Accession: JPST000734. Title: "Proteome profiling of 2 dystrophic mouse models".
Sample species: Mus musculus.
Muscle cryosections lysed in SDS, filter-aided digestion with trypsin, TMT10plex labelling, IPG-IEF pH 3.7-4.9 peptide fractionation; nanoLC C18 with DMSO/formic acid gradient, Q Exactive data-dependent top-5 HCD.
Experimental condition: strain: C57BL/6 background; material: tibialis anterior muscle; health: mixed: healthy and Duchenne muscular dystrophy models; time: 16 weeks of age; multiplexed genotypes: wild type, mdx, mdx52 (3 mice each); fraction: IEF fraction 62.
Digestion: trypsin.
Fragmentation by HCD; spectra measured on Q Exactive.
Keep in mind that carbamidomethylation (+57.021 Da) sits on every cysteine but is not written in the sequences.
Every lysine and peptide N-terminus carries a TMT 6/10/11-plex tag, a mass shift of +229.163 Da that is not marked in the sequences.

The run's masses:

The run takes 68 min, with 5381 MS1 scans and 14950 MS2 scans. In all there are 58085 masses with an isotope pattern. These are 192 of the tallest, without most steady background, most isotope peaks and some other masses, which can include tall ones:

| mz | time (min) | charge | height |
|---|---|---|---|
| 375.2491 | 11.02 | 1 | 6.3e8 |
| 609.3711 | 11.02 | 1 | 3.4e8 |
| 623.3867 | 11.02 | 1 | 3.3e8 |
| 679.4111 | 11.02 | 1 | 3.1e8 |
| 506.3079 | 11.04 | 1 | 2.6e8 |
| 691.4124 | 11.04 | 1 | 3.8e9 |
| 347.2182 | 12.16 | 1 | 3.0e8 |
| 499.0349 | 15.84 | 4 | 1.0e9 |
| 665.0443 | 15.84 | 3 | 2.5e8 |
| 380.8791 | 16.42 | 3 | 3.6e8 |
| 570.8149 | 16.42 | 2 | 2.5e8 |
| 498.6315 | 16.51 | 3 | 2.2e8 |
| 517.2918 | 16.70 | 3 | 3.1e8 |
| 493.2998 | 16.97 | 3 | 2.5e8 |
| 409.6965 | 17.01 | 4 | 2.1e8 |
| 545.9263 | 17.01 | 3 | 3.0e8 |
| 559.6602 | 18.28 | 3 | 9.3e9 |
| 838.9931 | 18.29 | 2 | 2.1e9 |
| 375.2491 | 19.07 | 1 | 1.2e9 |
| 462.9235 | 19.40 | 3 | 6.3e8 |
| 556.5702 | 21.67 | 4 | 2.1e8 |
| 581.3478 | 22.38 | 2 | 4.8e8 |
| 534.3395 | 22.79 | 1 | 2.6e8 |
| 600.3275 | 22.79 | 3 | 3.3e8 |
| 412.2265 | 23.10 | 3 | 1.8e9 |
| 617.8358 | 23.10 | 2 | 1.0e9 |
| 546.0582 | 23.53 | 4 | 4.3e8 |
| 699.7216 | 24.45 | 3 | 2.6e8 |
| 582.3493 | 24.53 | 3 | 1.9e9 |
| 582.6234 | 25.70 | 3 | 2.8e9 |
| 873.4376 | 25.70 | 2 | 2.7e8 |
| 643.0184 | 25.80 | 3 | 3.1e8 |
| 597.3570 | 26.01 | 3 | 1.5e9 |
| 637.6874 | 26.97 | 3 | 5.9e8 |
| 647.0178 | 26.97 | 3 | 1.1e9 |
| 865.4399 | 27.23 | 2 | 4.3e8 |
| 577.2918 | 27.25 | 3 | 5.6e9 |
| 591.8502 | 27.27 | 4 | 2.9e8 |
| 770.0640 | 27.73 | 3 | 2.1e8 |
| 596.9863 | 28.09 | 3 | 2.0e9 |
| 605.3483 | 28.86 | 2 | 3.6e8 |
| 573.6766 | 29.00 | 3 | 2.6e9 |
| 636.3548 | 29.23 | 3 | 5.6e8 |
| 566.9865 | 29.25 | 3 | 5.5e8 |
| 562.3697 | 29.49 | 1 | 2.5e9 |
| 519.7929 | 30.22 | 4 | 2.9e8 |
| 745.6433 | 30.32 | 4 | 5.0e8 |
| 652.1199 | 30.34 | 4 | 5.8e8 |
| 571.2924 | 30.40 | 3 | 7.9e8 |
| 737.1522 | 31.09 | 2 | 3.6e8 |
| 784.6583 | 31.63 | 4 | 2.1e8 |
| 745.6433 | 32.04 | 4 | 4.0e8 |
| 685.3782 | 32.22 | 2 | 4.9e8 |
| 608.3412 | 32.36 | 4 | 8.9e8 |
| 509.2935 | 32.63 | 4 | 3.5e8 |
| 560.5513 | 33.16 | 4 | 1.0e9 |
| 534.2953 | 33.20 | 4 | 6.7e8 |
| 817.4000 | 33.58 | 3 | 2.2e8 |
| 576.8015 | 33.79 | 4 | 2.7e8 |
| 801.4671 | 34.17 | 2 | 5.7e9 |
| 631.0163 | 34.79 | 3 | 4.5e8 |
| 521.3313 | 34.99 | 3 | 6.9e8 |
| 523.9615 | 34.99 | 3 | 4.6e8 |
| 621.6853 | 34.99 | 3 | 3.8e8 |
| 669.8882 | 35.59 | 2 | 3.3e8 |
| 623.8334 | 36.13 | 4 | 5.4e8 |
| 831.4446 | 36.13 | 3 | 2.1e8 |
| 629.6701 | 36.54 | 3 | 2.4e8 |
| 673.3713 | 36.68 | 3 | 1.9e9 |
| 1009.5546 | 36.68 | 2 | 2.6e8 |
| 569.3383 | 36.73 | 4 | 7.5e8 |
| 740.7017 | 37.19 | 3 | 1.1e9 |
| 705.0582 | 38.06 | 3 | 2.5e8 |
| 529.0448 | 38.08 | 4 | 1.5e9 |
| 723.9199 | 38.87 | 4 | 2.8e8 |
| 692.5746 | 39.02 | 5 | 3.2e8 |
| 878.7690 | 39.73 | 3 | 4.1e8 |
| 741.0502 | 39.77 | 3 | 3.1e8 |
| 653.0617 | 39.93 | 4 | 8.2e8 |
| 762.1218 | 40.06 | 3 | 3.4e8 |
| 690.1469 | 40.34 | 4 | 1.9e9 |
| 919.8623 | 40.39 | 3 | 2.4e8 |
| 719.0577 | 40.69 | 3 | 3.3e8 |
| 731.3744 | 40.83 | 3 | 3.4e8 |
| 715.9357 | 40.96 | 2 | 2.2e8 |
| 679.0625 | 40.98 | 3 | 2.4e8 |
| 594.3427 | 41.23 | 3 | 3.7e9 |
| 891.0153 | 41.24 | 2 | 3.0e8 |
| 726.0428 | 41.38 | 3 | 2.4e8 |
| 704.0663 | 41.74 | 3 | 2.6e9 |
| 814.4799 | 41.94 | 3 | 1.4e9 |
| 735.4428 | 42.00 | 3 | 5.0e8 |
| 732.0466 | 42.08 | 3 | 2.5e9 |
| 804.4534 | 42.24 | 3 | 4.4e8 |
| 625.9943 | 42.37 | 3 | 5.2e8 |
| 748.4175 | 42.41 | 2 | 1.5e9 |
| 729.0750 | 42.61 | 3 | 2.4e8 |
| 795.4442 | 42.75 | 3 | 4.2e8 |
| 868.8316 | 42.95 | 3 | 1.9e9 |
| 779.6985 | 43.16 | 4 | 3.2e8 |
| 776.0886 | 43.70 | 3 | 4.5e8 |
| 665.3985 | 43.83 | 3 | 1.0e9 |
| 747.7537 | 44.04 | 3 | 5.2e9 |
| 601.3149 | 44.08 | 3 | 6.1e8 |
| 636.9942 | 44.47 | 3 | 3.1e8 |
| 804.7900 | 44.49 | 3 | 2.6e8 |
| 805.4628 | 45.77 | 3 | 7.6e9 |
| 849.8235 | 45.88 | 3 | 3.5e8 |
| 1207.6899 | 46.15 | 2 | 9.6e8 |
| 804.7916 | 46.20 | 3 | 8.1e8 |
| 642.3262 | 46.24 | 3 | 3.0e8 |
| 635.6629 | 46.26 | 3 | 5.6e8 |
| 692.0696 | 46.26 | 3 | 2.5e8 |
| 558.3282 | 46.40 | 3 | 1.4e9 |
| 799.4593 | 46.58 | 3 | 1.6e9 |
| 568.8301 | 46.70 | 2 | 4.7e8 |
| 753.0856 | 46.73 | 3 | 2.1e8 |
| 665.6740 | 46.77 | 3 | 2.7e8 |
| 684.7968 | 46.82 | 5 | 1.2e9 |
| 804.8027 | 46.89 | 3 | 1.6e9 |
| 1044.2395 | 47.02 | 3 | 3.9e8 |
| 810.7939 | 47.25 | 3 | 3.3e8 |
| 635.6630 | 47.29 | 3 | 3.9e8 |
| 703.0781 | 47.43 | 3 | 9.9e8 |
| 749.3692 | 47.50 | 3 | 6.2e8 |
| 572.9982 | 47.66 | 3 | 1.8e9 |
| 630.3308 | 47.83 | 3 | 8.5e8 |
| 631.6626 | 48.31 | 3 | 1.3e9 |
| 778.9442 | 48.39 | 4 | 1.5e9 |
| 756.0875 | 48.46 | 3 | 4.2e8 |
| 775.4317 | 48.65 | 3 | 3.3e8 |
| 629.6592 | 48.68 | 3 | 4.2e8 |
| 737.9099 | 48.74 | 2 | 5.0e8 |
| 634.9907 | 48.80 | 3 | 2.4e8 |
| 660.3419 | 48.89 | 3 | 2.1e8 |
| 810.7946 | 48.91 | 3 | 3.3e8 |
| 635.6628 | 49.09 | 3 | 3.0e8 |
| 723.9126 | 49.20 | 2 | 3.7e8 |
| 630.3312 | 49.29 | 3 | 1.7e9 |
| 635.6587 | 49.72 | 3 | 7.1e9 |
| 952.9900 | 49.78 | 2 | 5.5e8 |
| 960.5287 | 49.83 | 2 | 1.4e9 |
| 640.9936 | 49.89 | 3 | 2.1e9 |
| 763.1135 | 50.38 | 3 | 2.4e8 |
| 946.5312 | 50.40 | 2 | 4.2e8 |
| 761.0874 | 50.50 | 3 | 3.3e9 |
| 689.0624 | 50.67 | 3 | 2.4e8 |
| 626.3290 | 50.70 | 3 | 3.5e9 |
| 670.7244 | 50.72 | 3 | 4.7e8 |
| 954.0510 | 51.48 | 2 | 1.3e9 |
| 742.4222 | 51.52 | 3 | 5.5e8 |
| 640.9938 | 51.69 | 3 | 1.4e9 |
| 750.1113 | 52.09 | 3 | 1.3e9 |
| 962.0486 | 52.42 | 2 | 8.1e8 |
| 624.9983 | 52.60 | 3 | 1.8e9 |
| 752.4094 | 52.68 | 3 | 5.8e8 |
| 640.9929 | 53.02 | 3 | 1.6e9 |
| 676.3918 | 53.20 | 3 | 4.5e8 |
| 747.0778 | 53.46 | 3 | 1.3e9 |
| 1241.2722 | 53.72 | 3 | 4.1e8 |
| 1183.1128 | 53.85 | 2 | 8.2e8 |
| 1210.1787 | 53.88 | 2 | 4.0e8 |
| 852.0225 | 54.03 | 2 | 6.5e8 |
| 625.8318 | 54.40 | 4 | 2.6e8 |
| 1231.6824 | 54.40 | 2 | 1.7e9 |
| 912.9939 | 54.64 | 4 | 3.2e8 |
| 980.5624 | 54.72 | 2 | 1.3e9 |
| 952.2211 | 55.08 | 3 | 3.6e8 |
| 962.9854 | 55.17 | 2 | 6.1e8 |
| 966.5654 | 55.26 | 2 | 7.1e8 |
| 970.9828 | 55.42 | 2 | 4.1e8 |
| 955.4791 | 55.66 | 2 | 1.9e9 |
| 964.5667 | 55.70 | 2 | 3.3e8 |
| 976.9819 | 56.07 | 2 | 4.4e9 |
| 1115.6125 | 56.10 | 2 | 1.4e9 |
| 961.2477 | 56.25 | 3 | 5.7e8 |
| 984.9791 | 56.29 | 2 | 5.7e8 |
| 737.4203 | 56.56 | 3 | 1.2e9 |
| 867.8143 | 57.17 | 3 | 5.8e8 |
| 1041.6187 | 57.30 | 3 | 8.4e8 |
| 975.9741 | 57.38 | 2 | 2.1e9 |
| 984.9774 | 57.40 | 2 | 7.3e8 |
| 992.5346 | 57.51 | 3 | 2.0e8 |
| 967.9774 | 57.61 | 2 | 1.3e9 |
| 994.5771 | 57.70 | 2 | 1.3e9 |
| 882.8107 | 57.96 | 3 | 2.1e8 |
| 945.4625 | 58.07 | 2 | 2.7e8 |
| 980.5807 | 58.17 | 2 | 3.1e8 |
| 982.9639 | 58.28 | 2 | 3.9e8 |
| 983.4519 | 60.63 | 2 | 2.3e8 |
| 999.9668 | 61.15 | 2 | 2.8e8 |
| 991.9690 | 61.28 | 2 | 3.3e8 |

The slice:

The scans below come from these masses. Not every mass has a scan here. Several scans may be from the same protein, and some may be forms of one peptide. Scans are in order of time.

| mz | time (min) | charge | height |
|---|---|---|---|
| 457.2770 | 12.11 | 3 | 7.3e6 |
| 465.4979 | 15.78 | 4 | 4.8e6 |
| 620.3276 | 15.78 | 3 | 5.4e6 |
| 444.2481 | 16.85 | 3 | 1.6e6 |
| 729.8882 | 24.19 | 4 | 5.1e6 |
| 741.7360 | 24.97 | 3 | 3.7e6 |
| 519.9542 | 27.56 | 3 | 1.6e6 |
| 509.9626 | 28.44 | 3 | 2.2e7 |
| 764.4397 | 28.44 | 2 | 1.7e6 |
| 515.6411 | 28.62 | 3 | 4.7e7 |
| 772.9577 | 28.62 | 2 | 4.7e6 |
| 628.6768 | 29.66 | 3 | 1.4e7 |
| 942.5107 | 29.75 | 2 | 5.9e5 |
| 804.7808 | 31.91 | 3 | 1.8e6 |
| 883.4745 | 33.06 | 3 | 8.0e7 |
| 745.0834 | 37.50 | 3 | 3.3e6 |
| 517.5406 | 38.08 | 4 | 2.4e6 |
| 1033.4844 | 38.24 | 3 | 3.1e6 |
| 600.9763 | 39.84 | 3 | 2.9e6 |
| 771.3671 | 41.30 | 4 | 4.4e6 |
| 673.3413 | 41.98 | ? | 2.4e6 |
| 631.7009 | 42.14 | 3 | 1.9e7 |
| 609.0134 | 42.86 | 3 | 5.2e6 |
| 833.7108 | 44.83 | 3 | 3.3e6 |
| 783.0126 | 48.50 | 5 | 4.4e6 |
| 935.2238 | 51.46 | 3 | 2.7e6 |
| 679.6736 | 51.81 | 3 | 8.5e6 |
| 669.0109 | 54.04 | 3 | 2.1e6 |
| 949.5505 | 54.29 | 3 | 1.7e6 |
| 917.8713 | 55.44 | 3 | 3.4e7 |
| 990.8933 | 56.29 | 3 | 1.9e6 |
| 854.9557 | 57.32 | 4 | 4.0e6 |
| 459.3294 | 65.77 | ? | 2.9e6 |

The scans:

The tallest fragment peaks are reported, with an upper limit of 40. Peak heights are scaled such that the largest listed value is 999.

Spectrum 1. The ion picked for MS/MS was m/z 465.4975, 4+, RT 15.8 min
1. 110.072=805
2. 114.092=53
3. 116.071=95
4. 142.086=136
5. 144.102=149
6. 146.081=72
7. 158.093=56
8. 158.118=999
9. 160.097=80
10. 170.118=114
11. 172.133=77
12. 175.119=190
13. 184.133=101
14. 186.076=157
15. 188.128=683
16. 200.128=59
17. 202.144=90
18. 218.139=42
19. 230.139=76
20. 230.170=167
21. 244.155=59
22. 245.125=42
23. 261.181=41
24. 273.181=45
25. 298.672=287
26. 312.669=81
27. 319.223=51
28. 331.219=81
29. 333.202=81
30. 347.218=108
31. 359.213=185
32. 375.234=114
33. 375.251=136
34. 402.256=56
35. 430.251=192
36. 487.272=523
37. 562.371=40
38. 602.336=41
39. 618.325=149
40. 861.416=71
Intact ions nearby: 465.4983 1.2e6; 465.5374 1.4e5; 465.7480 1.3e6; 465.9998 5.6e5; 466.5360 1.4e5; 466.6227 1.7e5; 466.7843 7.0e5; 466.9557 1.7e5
Fragment assignments:
175.119	y1 +R
375.234	y3 +IS
618.325	y9^2
359.213	b1 +E
430.251	b2 +A
487.272	b3 +G
312.669	b4^2 +H
158.093	y1-NH3
245.125	y2-NH3
331.219	a1
402.256	a2
602.336	internal DKE
110.072	immonium H
230.170	cleaved tag
Sequence: EAGHGSDKEDISR
Chance of being right: 0.99
Source protein: Plasma membrane calcium-transporting ATPase 4 (Atp2b4, Q6Q477)

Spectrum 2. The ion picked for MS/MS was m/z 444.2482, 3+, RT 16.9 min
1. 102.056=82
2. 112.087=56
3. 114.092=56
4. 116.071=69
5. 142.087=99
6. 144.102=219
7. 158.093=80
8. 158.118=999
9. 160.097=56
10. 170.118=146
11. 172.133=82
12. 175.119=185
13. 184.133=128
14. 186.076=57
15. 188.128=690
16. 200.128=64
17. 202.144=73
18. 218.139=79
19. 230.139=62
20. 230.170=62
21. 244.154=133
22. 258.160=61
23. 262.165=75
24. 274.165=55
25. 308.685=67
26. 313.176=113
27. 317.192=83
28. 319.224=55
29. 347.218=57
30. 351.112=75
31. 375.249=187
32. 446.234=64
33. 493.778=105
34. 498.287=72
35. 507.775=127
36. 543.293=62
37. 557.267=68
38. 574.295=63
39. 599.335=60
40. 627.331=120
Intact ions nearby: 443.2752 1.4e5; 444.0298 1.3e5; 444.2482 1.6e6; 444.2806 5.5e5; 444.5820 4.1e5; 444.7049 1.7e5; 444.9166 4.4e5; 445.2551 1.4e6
Fragment assignments:
175.119	y1 +R
317.192	y3 +AA
446.234	y4 +E
574.295	y5 +Q
258.160	b2^2 +ER
507.775	b6^2
543.293	b7^2 +A
158.093	y1-NH3
557.267	y5-NH3
498.287	b2-NH3
627.331	b3-NH3
102.056	immonium E
112.087	immonium R-NH3
230.170	cleaved tag
Sequence: ERELQEAAR
Chance of being right: 0.98
Source protein: Drebrin-like protein (Dbnl, Q62418)

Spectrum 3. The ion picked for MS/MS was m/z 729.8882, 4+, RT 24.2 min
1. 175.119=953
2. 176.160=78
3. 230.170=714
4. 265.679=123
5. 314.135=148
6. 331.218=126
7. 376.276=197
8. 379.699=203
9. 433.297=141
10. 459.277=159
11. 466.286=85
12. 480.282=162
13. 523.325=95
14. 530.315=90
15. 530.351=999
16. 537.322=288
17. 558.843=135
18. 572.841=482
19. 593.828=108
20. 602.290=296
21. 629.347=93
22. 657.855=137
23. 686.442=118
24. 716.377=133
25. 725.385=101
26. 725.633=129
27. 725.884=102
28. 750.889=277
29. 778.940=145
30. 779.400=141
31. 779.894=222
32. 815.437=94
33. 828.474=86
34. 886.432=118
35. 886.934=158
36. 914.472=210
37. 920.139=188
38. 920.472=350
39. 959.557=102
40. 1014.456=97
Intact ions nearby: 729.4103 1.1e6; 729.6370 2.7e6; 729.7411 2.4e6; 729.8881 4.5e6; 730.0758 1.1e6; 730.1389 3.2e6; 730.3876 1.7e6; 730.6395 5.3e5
Fragment assignments:
175.119	y1 +R
602.290	y5
379.699	y6^2 +R
886.432	y16^2
331.218	b1 +T
459.277	b2 +Q
530.315	b3 +A
716.377	b5 +GE
537.322	b6^2 +K
572.841	b7^2 +A
778.940	b11^2
828.474	b12^2 +V
914.472	b22^3
1014.456	y9-NH3
725.385	p-NH3^4
314.135	internal PTD
230.170	cleaved tag
725.633	p-NH3^4 M+1
725.884	p-NH3^4 M+2
886.934	y16^2 M+1
Sequence: TQAGEKAPTDVVTQGSERPQSDR selected as M+1
Chance of being right: 0.99
Source protein: Alpha-protein kinase 3 (Alpk3, Q924C5)

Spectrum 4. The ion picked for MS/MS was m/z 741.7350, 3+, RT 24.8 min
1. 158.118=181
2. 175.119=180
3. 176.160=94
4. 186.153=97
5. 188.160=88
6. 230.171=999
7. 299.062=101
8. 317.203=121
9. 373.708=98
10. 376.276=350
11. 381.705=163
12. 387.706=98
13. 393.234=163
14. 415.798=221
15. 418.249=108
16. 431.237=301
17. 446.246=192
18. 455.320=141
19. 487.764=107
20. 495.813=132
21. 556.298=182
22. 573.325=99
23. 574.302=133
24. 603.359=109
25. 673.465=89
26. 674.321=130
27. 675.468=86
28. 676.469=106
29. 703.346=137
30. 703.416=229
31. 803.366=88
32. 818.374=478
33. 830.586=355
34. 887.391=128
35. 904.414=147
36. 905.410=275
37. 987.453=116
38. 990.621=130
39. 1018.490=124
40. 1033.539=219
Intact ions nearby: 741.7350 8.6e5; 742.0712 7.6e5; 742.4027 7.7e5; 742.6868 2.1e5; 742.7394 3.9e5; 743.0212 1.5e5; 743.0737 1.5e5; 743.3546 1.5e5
Fragment assignments:
376.276	y1 +K
830.586	y3 +PK
415.798	y3^2
990.621	y4 +C
495.813	y4^2
603.359	y6^2 +SQ
703.416	y8^2 +SL
317.203	b1 +S
446.246	b2 +E
574.302	b3 +Q
703.346	b4 +E
818.374	b5 +D
905.410	b6 +S
1018.490	b7 +L
556.298	b3-H2O
887.391	b6-H2O
418.249	a2
455.320	internal PK
230.171	cleaved tag
Sequence: SEQEDSLSQCPKK
Chance of being right: 0.99
Source protein: Alpha-protein kinase 3 (Alpk3, Q924C5)

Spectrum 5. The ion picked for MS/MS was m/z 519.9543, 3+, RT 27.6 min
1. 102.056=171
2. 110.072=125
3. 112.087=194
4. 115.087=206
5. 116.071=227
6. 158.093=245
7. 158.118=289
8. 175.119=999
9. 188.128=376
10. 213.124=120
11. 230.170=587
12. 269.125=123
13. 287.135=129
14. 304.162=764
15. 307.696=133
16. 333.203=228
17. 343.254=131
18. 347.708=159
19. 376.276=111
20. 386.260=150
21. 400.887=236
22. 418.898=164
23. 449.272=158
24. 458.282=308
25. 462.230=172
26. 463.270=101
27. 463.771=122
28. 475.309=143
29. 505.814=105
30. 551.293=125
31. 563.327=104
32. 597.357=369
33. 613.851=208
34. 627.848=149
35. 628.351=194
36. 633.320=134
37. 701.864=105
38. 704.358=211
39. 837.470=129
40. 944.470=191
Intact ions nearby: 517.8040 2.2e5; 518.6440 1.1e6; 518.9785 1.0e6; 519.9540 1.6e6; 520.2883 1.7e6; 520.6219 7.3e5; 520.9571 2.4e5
Fragment assignments:
175.119	y1 +R
304.162	y2 +E
633.320	y5 +ISE
704.358	y6 +A
944.470	y8 +PE[+14.0157]
343.254	b1 +I
458.282	b2 +D
307.696	b3^2 +R
463.270	b6^2 +PE[+14.0157]A
563.327	b8^2 +IS
627.848	b9^2 +E
158.093	y1-NH3
287.135	y2-NH3
597.357	b3-NH3
347.708	b4-NH3^2
837.470	b5-NH3
102.056	immonium E
112.087	immonium R-NH3
230.170	cleaved tag
628.351	b9^2 M+1
Sequence: IDRPE[+14.0157]AISEER
Chance of being right: 0.90
Source protein: Small COPII coat GTPase SAR1B (Sar1b, Q9CQC9)

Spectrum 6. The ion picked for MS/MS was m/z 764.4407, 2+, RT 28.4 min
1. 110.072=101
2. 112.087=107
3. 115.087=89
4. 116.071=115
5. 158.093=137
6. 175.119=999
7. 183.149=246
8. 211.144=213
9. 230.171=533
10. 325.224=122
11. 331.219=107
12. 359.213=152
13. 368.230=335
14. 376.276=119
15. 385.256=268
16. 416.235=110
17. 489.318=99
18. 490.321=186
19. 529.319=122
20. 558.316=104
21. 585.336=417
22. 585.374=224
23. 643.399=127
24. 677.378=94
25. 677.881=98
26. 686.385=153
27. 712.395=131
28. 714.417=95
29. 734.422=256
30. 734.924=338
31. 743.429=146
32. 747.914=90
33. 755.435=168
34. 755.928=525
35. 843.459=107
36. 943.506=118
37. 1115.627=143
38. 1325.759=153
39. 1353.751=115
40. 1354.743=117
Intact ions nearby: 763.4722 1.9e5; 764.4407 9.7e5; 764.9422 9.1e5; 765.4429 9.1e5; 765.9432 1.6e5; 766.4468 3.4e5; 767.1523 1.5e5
Fragment assignments:
175.119	y1 +R
385.256	y3 +PL
585.374	y5 +TV
714.417	y6 +E
843.459	y7 +E
585.336	y10^2 +GIR
359.213	b1 +E
416.235	b2 +G
529.319	b3 +I
943.506	b6 +REE
1353.751	b10
677.378	b10^2
158.093	y1-NH3
368.230	y3-NH3
331.219	a1
1325.759	a10
755.435	p-H2O^2
755.928	p-NH3^2
183.149	internal PL-CO
211.144	internal PL
112.087	immonium R-NH3
230.171	cleaved tag
677.881	b10^2 M+1
1354.743	b10 M+1
Sequence: EGIREETVPLR
Chance of being right: 0.99
Source protein: Proteasome subunit beta type-1 (Psmb1, O09061)

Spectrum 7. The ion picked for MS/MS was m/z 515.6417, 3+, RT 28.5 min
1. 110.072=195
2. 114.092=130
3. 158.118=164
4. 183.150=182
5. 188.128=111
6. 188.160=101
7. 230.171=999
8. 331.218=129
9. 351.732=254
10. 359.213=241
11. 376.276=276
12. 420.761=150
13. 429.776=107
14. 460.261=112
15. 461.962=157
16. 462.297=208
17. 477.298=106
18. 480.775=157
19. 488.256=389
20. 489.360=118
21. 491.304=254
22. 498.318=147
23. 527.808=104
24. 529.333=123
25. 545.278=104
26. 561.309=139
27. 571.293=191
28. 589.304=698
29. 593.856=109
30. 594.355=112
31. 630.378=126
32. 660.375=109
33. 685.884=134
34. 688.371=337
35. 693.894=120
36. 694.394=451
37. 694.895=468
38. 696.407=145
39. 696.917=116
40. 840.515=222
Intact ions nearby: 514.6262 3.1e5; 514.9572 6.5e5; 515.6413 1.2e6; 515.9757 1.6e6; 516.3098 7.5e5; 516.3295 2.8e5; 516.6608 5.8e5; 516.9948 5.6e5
Fragment assignments:
491.304	y2 +KD
529.333	y7^2
593.856	y8^2 +E
359.213	b1 +E
488.256	b2 +E
589.304	b3 +T
688.371	b4 +V
527.808	b7^2 +PLR
630.378	y3-NH3
840.515	y5-NH3
420.761	y5-NH3^2
571.293	b3-H2O
331.218	a1
460.261	a2
561.309	a3
660.375	a4
230.171	cleaved tag
594.355	y8^2 M+1
Sequence: EETVPLRKD
Chance of being right: 0.99
Source protein: Proteasome subunit beta type-1 (Psmb1, O09061)

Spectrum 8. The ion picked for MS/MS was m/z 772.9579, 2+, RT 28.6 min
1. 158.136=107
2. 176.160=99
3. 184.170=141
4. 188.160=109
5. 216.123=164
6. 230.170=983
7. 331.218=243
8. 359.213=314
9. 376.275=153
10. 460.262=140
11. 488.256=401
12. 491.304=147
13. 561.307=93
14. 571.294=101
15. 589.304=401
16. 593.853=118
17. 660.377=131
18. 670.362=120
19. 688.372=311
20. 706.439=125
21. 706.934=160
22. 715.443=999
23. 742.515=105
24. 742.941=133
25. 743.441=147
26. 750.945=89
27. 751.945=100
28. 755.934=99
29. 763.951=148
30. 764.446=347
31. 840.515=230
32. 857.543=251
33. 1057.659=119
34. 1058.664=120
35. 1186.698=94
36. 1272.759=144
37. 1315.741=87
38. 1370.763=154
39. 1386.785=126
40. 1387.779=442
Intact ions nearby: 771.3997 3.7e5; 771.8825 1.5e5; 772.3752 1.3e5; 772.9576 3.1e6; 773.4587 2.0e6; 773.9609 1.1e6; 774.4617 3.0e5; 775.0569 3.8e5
Same neutral mass as scan 7, at another charge and at about the same time. The peaks in common include scan 7's b1, b2, b3, b4, y2 and y8^2.
Fragment assignments:
491.304	y2 +KD
857.543	y5 +PLR
1057.659	y7 +TV
1186.698	y8 +E
593.853	y8^2
359.213	b1 +E
488.256	b2 +E
589.304	b3 +T
688.372	b4 +V
706.439	b8^2
840.515	y5-NH3
571.294	b3-H2O
670.362	b4-H2O
331.218	a1
460.262	a2
561.307	a3
660.377	a4
763.951	p-H2O^2
764.446	p-NH3^2
230.170	cleaved tag
706.934	b8^2 M+1
1058.664	y7 M+1
Sequence: EETVPLRKD
Chance of being right: 0.99
Source protein: Proteasome subunit beta type-1 (Psmb1, O09061)

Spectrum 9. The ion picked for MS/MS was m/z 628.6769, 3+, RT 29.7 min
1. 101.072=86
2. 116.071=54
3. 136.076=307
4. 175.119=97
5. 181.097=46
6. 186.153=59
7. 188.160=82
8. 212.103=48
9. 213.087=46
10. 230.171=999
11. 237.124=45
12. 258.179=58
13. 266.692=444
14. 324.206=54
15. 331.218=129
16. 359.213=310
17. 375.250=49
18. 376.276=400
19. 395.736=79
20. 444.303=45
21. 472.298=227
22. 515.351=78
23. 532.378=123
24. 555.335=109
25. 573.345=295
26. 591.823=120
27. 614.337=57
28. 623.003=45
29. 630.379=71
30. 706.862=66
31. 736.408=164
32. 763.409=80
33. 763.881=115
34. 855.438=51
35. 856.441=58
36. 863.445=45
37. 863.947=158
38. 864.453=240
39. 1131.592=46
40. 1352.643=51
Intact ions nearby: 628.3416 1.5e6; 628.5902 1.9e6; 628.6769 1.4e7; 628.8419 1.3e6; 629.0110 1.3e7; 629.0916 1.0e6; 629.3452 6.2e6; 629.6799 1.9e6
Fragment assignments:
376.276	y1 +K
532.378	y2 +R
266.692	y2^2
324.206	y3^2 +D
395.736	y4^2 +E[+14.0157]
706.862	y9^2
763.409	y10^2 +L
359.213	b1 +E
472.298	b2 +L
573.345	b3 +T
736.408	b4 +Y
1352.643	b9
515.351	y2-NH3
258.179	y2-NH3^2
630.379	y3-NH3
1131.592	y7-NH3
555.335	b3-H2O
331.218	a1
444.303	a2
623.003	p-NH3^3
101.072	immonium Q
136.076	immonium Y
230.171	cleaved tag
Sequence: ELTYQSE[+14.0157]E[+14.0157]DRK
Chance of being right: 0.85
Not ruled out: something else [0.15]
Source protein: Myosin-3 (Myh3, P13541)

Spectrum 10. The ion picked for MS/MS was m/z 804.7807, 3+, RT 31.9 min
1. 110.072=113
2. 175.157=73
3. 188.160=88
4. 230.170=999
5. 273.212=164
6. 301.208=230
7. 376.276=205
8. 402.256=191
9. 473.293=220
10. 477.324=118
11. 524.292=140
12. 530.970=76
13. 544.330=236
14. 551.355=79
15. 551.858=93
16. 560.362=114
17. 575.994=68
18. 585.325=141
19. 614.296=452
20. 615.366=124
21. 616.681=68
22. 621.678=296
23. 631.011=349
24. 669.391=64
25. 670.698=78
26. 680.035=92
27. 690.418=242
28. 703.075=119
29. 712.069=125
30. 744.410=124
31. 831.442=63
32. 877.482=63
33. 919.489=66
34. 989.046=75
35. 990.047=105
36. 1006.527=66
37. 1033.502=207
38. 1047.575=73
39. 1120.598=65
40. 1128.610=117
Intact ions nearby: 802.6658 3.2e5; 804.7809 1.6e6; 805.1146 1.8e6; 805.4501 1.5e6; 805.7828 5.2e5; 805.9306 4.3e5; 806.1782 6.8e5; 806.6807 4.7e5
Fragment assignments:
690.418	y8^2
301.208	b1 +A
402.256	b2 +T
473.293	b3 +A
544.330	b4 +A
615.366	b5 +A
744.410	b6 +E
831.442	b7 +S
1033.502	b9 +SD
273.212	a1
230.170	cleaved tag
Sequence: ATAAAESSDGSIKKEPY
Chance of being right: 0.99
Source protein: a variant or close relative of Kalirin (Kalrn, A2CG49)

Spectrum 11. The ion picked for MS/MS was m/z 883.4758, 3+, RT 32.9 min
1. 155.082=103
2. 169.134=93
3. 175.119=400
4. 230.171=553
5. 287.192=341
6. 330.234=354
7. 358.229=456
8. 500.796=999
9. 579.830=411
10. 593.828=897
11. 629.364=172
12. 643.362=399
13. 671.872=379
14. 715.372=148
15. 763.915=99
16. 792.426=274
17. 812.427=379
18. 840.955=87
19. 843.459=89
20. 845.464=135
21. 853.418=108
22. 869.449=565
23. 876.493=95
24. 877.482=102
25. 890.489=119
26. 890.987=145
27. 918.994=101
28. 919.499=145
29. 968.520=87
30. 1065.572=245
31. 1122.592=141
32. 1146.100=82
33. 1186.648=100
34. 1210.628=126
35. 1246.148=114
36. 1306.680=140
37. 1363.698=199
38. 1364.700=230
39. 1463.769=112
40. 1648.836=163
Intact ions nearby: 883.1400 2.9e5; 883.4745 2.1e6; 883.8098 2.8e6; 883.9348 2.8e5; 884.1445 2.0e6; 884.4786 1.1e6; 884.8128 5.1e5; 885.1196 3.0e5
Fragment assignments:
175.119	y1 +R
715.372	y7
812.427	y8 +P
869.449	y9 +G
968.520	y10 +V
1065.572	y11 +P
1122.592	y12 +G
1306.680	y14 +PS
1363.698	y15 +G
1648.836	y18 +GEV
1146.100	y22^2
287.192	b1 +G
358.229	b2 +A
500.796	b6^2
1186.648	b8 +GE
593.828	b8^2
643.362	b9^2 +V
671.872	b10^2 +G
763.915	b12^2 +PS
792.426	b13^2 +G
840.955	b14^2 +P
890.489	b15^2 +V
918.994	b16^2 +G
330.234	a2
155.082	internal GP
230.171	cleaved tag
890.987	b15^2 M+1
919.499	b16^2 M+1
1364.700	y15 M+1
Sequence: GAP[+15.9949]GKDGEVGPSGPVGPP[+15.9949]GLAGER
Chance of being right: 0.70
Not ruled out: something else [0.30]
Source protein: Collagen alpha-2(V) chain (Col5a2, Q3U962), if the peptide is right

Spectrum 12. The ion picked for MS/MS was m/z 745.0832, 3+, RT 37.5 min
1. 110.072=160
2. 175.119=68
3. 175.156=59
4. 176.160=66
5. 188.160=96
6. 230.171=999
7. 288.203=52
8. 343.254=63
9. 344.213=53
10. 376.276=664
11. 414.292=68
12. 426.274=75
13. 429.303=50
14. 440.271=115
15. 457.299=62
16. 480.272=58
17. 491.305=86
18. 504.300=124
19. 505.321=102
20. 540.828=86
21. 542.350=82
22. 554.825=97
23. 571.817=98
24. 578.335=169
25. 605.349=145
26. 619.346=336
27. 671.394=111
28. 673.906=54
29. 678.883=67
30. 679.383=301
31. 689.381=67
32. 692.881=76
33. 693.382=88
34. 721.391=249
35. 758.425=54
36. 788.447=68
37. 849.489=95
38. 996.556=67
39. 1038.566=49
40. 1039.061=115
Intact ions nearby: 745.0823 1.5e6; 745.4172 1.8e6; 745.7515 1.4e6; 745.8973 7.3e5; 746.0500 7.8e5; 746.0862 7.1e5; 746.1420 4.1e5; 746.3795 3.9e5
Fragment assignments:
376.276	y1 +K
491.305	y2 +D
578.335	y3 +S
679.383	y4 +T
849.489	y6 +GI
996.556	y7 +F
440.271	b3^2 +YKE
504.300	b4^2 +Q
554.825	b5^2 +T
619.346	b6^2 +E
692.881	b7^2 +F
721.391	b8^2 +G
230.171	cleaved tag
693.382	b7^2 M+1
Sequence: YKEQTEFGITSDK
Chance of being right: 0.99
Source protein: Inhibitor of nuclear factor kappa-B kinase subunit beta (Ikbkb, O88351)

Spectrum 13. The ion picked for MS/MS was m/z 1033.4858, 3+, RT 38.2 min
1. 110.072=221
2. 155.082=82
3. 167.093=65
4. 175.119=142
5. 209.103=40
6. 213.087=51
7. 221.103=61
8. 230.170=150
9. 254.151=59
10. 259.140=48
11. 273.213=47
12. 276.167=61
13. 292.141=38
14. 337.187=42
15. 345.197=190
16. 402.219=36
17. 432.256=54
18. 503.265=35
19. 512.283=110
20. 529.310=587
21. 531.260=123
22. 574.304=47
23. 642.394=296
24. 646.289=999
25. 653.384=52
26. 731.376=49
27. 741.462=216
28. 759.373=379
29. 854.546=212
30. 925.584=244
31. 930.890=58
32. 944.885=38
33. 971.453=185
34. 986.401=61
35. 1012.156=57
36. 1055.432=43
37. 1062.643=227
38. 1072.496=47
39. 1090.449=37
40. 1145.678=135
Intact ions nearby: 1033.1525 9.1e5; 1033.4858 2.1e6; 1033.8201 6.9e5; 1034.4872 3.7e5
Fragment assignments:
175.119	y1 +R
276.167	y2 +T
432.256	y4 +GV
529.310	y5 +P
642.394	y6 +L
741.462	y7 +V
854.546	y8 +L
925.584	y9 +A
1062.643	y10 +H
345.197	b1 +D
402.219	b2 +G
531.260	b3 +E
646.289	b4 +D
759.373	b5 +L
971.453	b7 +PD
1072.496	b8 +T
944.885	b15^2
259.140	y2-NH3
512.283	y5-NH3
1145.678	y11-CH4SO
503.265	a3
731.376	a5
155.082	internal PG
209.103	internal HA
213.087	internal PD
254.151	internal PGV
110.072	immonium H
230.170	cleaved tag
Sequence: DGEDLPDTCQSSCGHM[+15.9949]HALVLPGVTR selected as M+1
Chance of being right: 0.98
Source protein: Obscurin-like protein 1 (Obsl1, D3YYU8)

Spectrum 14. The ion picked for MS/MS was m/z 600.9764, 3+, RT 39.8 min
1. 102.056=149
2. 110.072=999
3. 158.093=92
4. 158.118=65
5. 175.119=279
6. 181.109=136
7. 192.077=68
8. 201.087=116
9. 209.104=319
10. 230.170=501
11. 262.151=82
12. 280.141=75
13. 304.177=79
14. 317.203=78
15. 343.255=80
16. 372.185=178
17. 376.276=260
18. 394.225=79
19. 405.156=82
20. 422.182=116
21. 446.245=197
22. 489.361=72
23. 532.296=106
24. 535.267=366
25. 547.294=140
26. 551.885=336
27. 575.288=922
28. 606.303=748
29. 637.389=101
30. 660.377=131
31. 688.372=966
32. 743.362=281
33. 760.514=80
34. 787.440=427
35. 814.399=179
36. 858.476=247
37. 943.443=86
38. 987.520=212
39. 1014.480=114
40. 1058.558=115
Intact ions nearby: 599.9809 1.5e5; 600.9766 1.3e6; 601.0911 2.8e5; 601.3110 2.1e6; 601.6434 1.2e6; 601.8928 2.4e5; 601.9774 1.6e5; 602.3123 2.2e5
Fragment assignments:
175.119	y1 +R
262.151	y2 +S
422.182	y3 +C
535.267	y4 +L
606.303	y5 +A
743.362	y6 +H
372.185	y6^2
814.399	y7 +A
943.443	y8 +E
1014.480	y9 +A
317.203	b1 +S
446.245	b2 +E
575.288	b3 +E
688.372	b4 +L
787.440	b5 +V
858.476	b6 +A
987.520	b7 +E
1058.558	b8 +A
158.093	y1-NH3
405.156	y3-NH3
547.294	a3
660.377	a4
181.109	internal AH-CO
201.087	internal AE
209.104	internal AH
280.141	internal AHA
102.056	immonium E
110.072	immonium H
230.170	cleaved tag
Sequence: SEELVAEAHALCSR
Chance of being right: 0.99
Source protein: Inhibitor of nuclear factor kappa-B kinase subunit beta (Ikbkb, O88351)

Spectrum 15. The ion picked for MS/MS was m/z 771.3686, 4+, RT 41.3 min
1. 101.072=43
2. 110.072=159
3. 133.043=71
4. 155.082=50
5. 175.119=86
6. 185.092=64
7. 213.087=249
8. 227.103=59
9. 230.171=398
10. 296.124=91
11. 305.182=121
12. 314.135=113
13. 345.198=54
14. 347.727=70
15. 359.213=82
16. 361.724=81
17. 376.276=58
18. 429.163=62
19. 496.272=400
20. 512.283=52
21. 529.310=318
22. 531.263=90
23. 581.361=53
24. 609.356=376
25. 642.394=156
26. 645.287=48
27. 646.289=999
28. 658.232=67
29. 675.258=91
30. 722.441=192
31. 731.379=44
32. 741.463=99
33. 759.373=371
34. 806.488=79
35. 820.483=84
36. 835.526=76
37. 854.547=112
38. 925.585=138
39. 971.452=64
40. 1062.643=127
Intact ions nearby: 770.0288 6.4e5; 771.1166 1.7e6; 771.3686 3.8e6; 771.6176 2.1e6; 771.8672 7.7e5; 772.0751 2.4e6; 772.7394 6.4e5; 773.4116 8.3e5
Fragment assignments:
175.119	y1 +R
529.310	y5
642.394	y6 +L
741.463	y7 +V
854.547	y8 +L
925.585	y9 +A
1062.643	y10 +H
345.198	b1 +D
531.263	b3 +GE
646.289	b4 +D
759.373	b5 +L
971.452	b7 +PD
512.283	y5-NH3
731.379	a5
155.082	internal PG
185.092	internal PD-CO
213.087	internal PD
296.124	internal PDT-H2O
314.135	internal PDT
101.072	immonium Q
110.072	immonium H
133.043	immonium C(cam)
230.171	cleaved tag
Sequence: DGEDLPDTCQSSCGHMHALVLPGVTR selected as M+1
Chance of being right: 0.90
Source protein: Obscurin-like protein 1 (Obsl1, D3YYU8)

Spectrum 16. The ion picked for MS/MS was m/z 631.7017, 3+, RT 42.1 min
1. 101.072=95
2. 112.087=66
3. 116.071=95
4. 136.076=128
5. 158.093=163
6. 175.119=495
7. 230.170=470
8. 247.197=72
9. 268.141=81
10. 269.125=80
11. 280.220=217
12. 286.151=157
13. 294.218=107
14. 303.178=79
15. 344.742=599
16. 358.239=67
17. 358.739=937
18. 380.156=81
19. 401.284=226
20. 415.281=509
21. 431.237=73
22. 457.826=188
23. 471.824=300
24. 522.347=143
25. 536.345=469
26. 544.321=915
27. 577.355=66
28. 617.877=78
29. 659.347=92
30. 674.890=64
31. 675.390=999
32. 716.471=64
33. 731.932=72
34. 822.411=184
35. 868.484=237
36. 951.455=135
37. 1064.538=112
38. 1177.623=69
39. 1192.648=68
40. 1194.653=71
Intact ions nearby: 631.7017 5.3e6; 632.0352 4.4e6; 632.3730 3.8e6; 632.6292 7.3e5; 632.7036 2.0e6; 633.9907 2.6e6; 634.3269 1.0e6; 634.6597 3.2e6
Fragment assignments:
175.119	y1 +R
303.178	y2 +Q
431.237	y3 +Q
544.321	y4 +L
659.347	y5 +D
822.411	y6 +Y
951.455	y7 +E
1064.538	y8 +L
1177.623	y9 +L
294.218	b1^2 +K
716.471	b2 +E
358.739	b2^2
415.281	b3^2 +L
471.824	b4^2 +L
536.345	b5^2 +E
617.877	b6^2 +Y
675.390	b7^2 +D
731.932	b8^2 +L
158.093	y1-NH3
286.151	y2-NH3
101.072	immonium Q
112.087	immonium R-NH3
136.076	immonium Y
230.170	cleaved tag
Sequence: KELLEYDLQQR
Chance of being right: 0.99
Source protein: E3 ubiquitin-protein ligase UBR4 (Ubr4, A2AN08)

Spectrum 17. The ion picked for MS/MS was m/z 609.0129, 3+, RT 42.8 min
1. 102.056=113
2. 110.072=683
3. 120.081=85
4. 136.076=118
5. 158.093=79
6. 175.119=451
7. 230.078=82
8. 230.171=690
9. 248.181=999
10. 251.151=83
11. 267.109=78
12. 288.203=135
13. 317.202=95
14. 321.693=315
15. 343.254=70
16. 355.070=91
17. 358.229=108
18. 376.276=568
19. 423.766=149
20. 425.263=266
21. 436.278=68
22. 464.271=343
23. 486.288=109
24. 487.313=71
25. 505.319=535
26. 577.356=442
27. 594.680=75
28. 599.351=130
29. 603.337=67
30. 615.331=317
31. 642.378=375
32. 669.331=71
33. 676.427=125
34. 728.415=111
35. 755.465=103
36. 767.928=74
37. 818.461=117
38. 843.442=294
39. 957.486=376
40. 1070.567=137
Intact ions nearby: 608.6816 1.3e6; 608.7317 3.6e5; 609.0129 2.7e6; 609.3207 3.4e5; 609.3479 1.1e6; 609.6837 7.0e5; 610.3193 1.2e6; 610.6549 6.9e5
Fragment assignments:
376.276	y1 +K
505.319	y2 +E
642.378	y3 +H
321.693	y3^2
755.465	y4 +L
358.229	b1 +Q
486.288	b2 +Q
615.331	b3 +E
728.415	b4 +L
843.442	b5 +D
957.486	b6 +N
1070.567	b7 +L
487.313	y2-H2O
603.337	p-NH3^3
230.078	internal DN
251.151	internal LH
267.109	internal HE
102.056	immonium E
110.072	immonium H
230.171	cleaved tag
Sequence: QQELDNLLHEK
Chance of being right: 0.99
Source protein: Transducin beta-like protein 3 (Tbl3, Q8C4J7)

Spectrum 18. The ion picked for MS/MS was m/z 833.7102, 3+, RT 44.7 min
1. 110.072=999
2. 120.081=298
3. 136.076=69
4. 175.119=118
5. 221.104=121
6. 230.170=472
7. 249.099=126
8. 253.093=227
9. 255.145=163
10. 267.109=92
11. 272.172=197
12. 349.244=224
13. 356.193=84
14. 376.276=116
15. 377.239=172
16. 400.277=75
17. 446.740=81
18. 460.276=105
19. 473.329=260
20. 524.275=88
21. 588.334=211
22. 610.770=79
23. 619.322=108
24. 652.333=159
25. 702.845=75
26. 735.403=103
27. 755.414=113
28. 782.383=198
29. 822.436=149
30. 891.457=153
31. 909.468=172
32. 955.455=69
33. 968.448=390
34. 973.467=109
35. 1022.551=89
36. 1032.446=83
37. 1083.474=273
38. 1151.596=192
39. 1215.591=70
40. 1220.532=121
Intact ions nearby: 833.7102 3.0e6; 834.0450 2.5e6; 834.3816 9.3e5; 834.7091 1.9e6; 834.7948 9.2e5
Fragment assignments:
175.119	y1 +R
272.172	y2 +P
1032.446	y8
377.239	b1 +F
524.275	b2 +M[+15.9949]
652.333	b3 +Q
973.467	b6 +FSS
1215.591	b8 +LE
255.145	y2-NH3
356.193	y3-NH3
619.322	y5-CH4SO
968.448	y8-CH4SO
1083.474	y9-CH4SO
1220.532	y10-CH4SO
460.276	b2-CH4SO
588.334	b3-CH4SO
735.403	b4-CH4SO
782.383	b4-NH3
822.436	b5-CH4SO
909.468	b6-CH4SO
955.455	b6-H2O
1022.551	b7-CH4SO
1151.596	b8-CH4SO
349.244	a1
249.099	internal EH-H2O
253.093	internal HD
267.109	internal EH
110.072	immonium H
120.081	immonium F
136.076	immonium Y
230.170	cleaved tag
Sequence: FM[+15.9949]QFSSLEHDGEYYM[+15.9949]TPR
Chance of being right: 0.90
Source protein: Calcium uptake protein 2, mitochondrial (Micu2, Q8CD10)

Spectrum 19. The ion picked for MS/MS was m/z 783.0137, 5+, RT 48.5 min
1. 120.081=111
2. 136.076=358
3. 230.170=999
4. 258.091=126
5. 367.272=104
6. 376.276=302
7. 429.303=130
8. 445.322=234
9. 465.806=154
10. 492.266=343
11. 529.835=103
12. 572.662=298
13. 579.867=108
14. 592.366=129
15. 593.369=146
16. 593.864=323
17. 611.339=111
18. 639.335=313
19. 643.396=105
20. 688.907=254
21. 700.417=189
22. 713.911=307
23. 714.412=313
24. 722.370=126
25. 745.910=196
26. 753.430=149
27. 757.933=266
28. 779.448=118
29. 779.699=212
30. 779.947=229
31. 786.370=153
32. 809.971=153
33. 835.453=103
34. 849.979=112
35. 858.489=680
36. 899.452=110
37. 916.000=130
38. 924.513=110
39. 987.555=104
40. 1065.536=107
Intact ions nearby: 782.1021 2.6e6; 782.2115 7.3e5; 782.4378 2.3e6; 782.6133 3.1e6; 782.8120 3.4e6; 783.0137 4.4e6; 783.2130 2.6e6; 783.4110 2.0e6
Fragment assignments:
376.276	y1 +K
367.272	y2^2 +K
445.322	y3^2 +R
858.489	y10^2
572.662	y10^3
916.000	y11^2 +D
492.266	b2 +FD
639.335	b3 +F
786.370	b4 +M[+15.9949]
899.452	b5 +L
745.910	b8^2 +YAK
849.979	y10-NH3^2
722.370	b4-CH4SO
835.453	b5-CH4SO
611.339	a3
258.091	internal PC
429.303	internal AK
592.366	internal YAK
120.081	immonium F
136.076	immonium Y
230.170	cleaved tag
593.369	internal YAK M+1
Sequence: FDFM[+15.9949]LYAKPCCAVDPIENEEDRKK selected as M+3
Chance of being right: 0.99
Source protein: E3 ubiquitin-protein ligase UBR4 (Ubr4, A2AN08)

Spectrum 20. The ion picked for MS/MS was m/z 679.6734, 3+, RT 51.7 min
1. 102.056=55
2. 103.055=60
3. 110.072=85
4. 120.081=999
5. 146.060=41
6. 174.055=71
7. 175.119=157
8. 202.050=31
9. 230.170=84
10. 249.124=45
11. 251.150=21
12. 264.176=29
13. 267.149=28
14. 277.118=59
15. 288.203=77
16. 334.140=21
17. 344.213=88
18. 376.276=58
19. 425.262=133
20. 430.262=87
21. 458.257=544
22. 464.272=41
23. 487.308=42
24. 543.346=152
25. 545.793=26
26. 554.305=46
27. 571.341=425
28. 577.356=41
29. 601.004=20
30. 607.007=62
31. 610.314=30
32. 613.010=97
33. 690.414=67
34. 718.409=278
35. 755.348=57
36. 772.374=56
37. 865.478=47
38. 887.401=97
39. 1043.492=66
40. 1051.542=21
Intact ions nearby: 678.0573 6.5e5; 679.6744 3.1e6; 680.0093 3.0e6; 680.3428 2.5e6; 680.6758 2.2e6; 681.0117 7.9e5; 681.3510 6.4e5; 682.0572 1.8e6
Fragment assignments:
175.119	y1 +R
288.203	y2 +I
425.262	y3 +H
554.305	y4 +E
772.374	y5 +W[+31.9898]
887.401	y6 +D
1043.492	y8 +GV
344.213	b1 +N
458.257	b2 +N
571.341	b3 +L
718.409	b4 +F
865.478	b5 +F
1051.542	b7 +EG
755.348	y5-NH3
430.262	a2
543.346	a3
690.414	a4
249.124	internal FE-CO
251.150	internal HI
277.118	internal FE
334.140	internal FEG
102.056	immonium E
110.072	immonium H
120.081	immonium F
230.170	cleaved tag
Sequence: NNLFFEGVDW[+31.9898]EHIR
Chance of being right: 0.90
Source protein: Serine/threonine-protein kinase 38 (Stk38, Q91VJ4)

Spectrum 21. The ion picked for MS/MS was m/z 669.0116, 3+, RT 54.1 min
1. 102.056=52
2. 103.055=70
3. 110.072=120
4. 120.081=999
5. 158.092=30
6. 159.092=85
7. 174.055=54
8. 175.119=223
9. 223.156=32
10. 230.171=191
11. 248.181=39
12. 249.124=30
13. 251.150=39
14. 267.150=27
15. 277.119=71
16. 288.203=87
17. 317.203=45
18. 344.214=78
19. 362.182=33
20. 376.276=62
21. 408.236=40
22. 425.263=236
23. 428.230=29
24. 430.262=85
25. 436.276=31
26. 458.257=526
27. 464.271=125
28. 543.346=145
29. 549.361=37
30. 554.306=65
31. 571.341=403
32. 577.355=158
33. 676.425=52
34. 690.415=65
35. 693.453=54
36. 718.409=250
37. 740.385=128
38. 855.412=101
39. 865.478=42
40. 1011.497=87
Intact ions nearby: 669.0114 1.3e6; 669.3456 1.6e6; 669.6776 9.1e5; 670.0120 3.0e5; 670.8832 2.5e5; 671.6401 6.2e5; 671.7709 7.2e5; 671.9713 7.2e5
Against scan 20, the neutral mass is about 31.99 Da lighter. Recurring here: that scan's b2, b3, b4, b5, y1, y2, y3 and y4. Shifted by that mass: that scan's y5 to 740.385, y6 to 855.412, y8 to 1011.497.
Fragment assignments:
175.119	y1 +R
288.203	y2 +I
425.263	y3 +H
554.306	y4 +E
740.385	y5 +W
855.412	y6 +D
1011.497	y8 +GV
344.214	b1 +N
458.257	b2 +N
571.341	b3 +L
718.409	b4 +F
865.478	b5 +F
158.092	y1-NH3
408.236	y3-NH3
362.182	y5-NH3^2
430.262	a2
543.346	a3
690.415	a4
223.156	internal HI-CO
249.124	internal FE-CO
251.150	internal HI
277.119	internal FE
102.056	immonium E
110.072	immonium H
120.081	immonium F
159.092	immonium W
230.171	cleaved tag
Sequence: NNLFFEGVDWEHIR
Chance of being right: 0.99
Source protein: Serine/threonine-protein kinase 38 (Stk38, Q91VJ4)

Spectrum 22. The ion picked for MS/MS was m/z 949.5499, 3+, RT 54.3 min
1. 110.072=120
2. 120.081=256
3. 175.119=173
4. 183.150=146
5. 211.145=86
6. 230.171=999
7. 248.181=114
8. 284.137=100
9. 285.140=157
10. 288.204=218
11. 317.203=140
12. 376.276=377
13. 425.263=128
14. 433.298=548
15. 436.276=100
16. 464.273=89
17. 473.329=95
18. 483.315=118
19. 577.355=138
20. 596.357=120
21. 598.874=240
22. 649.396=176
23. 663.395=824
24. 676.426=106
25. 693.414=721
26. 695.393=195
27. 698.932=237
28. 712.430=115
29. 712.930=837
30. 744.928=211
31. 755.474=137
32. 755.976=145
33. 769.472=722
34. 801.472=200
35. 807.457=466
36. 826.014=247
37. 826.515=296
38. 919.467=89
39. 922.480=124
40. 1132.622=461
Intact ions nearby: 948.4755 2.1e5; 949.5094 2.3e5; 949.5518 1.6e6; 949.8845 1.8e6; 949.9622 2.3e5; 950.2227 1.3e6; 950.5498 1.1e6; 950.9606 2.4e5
Fragment assignments:
376.276	y1 +K
433.298	y2 +G
596.357	y3 +Y
693.414	y4 +P
807.457	y5 +N
922.480	y6 +D
1132.622	y8 +PL
695.393	b8^2
744.928	b9^2 +V
801.472	b10^2 +L
483.315	b3-CH4SO
230.171	cleaved tag
Sequence: M[+15.9949]GLINKEEVLLPLDNPYGK
Chance of being right: 0.99
Source protein: Uricase (Uox, P25688)

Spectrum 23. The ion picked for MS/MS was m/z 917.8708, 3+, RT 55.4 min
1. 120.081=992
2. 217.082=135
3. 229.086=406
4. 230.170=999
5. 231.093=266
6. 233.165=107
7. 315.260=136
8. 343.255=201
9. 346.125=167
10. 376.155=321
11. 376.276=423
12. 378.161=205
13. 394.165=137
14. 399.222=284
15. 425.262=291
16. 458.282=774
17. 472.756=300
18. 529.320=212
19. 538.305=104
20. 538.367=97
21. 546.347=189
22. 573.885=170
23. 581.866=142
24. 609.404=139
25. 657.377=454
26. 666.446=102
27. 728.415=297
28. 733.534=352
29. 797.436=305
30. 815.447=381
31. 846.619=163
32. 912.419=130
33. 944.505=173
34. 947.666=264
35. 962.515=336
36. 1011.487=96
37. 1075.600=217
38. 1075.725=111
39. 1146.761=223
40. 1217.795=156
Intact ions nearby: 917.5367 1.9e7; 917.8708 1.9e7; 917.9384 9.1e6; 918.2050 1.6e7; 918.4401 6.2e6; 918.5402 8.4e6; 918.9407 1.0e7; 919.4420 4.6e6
Fragment assignments:
376.276	y1 +K
733.534	y2 +K
846.619	y3 +I
947.666	y4 +T
1075.725	y5 +Q
538.367	y5^2
1146.761	y6 +A
573.885	y6^2
1217.795	y7 +A
609.404	y7^2
343.255	b1 +L
458.282	b2 +D
529.320	b3 +A
657.377	b4 +Q
728.415	b5 +A
815.447	b6 +S
962.515	b7 +F
1075.600	b8 +L
797.436	b6-H2O
944.505	b7-H2O
315.260	a1
217.082	internal SE
346.125	internal SEE
120.081	immonium F
230.170	cleaved tag
Sequence: LDAQASFLSEELAAQTIKK selected as M+1
Chance of being right: 0.99
Source protein: Inter-alpha-trypsin inhibitor heavy chain H1 (Itih1, Q61702)

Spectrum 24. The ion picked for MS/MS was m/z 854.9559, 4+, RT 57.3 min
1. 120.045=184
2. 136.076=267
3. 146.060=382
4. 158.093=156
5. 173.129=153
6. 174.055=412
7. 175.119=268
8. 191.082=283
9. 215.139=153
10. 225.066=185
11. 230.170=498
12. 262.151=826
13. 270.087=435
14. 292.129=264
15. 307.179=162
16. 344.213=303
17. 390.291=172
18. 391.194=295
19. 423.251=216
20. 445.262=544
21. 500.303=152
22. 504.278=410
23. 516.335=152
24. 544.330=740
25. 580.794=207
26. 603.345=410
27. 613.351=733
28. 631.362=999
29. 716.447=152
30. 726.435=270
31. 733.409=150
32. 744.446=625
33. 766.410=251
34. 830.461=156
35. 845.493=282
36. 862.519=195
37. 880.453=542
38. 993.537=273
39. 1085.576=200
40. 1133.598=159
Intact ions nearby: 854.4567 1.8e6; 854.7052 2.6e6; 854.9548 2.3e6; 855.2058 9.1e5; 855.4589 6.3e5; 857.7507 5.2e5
Fragment assignments:
175.119	y1 +R
544.330	b4
631.362	b5 +S
744.446	b6 +I
158.093	y1-NH3
613.351	b5-H2O
726.435	b6-H2O
516.335	a4
716.447	a6
230.170	cleaved tag
Sequence: GISGSIGVVASIN[+0.9840]EQEGIATVRFPPVDCRR selected as M+2
Chance of being right: 0.45
Not ruled out: GISGSIGVVASINEQ[+0.9840]EGIATVRFPPVDCRR selected as M+2 [0.10]; something else [0.45]
Source protein: HECT domain E3 ubiquitin protein ligase 4 (Hectd4, E9Q2E4), if the peptide is right

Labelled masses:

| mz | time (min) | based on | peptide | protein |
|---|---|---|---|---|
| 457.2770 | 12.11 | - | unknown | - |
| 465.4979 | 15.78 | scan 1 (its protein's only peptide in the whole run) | EAGHGSDKEDISR | Atp2b4 (rests on one peptide) |
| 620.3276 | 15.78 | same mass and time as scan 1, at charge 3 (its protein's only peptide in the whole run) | EAGHGSDKEDISR | Atp2b4 (rests on one peptide) |
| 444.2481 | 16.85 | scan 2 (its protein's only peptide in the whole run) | ERELQEAAR | Dbnl (rests on one peptide) |
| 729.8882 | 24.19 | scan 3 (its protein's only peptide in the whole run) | TQAGEKAPTDVVTQGSERPQSDR selected as M+1 | Alpk3 (rests on one peptide) |
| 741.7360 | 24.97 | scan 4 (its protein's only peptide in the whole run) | SEQEDSLSQCPKK | Alpk3 (rests on one peptide) |
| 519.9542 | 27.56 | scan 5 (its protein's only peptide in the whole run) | IDRPE[+14.0157]AISEER | Sar1b (rests on one peptide) |
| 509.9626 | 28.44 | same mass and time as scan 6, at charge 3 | EGIREETVPLR | Psmb1 |
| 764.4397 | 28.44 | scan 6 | EGIREETVPLR | Psmb1 |
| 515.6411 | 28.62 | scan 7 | EETVPLRKD | Psmb1 |
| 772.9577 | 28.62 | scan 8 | EETVPLRKD | Psmb1 |
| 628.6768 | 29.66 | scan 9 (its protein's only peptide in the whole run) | ELTYQSE[+14.0157]E[+14.0157]DRK | Myh3 (rests on one peptide) |
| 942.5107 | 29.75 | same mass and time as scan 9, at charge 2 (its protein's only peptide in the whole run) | ELTYQSE[+14.0157]E[+14.0157]DRK | Myh3 (rests on one peptide) |
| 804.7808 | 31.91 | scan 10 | ATAAAESSDGSIKKEPY | a variant or close relative of Kalrn |
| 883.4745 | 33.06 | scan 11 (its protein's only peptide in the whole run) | GAP[+15.9949]GKDGEVGPSGPVGPP[+15.9949]GLAGER (uncertain) | Col5a2, if the peptide is right (rests on one peptide) |
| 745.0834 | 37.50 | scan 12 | YKEQTEFGITSDK | Ikbkb |
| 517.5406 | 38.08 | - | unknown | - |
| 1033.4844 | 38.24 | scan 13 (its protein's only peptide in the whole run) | DGEDLPDTCQSSCGHM[+15.9949]HALVLPGVTR selected as M+1 | Obsl1 (rests on one peptide) |
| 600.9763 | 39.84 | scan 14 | SEELVAEAHALCSR | Ikbkb |
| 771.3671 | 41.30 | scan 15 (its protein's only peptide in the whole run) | DGEDLPDTCQSSCGHMHALVLPGVTR selected as M+1 | Obsl1 (rests on one peptide) |
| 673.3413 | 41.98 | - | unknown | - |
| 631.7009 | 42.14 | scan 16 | KELLEYDLQQR | Ubr4 |
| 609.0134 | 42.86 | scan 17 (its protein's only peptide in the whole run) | QQELDNLLHEK | Tbl3 (rests on one peptide) |
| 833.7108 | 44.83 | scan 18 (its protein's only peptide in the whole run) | FM[+15.9949]QFSSLEHDGEYYM[+15.9949]TPR | Micu2 (rests on one peptide) |
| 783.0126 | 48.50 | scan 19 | FDFM[+15.9949]LYAKPCCAVDPIENEEDRKK selected as M+3 | Ubr4 |
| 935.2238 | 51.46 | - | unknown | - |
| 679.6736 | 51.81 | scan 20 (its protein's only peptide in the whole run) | NNLFFEGVDW[+31.9898]EHIR | Stk38 (rests on one peptide) |
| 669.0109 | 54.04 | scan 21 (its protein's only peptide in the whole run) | NNLFFEGVDWEHIR | Stk38 (rests on one peptide) |
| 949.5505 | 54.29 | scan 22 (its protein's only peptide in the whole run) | M[+15.9949]GLINKEEVLLPLDNPYGK | Uox (rests on one peptide) |
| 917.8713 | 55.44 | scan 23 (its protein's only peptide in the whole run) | LDAQASFLSEELAAQTIKK selected as M+1 | Itih1 (rests on one peptide) |
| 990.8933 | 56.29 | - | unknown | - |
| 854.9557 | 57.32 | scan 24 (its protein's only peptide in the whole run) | GISGSIGVVASIN[+0.9840]EQEGIATVRFPPVDCRR selected as M+2 (only a guess) | Hectd4, if the peptide is right (rests on one peptide) |
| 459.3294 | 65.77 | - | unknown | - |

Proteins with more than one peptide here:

- Scans 3 and 4: 2 peptides of Alpha-protein kinase 3 (Alpk3, Q924C5). These scans cover residues 656-678 and 828-840 of its 1680 residues.
- Scans 6, 7 and 8: 2 peptides of Proteasome subunit beta type-1 (Psmb1, O09061). These scans cover residues 228-240 of its 240 residues.
- Scans 12 and 14: 2 peptides of Inhibitor of nuclear factor kappa-B kinase subunit beta (Ikbkb, O88351). These scans cover residues 497-509 and 705-718 of its 757 residues.
- Scans 16 and 19: 2 peptides of E3 ubiquitin-protein ligase UBR4 (Ubr4, A2AN08). These scans cover residues 3708-3731 and 3823-3833 of its 5180 residues.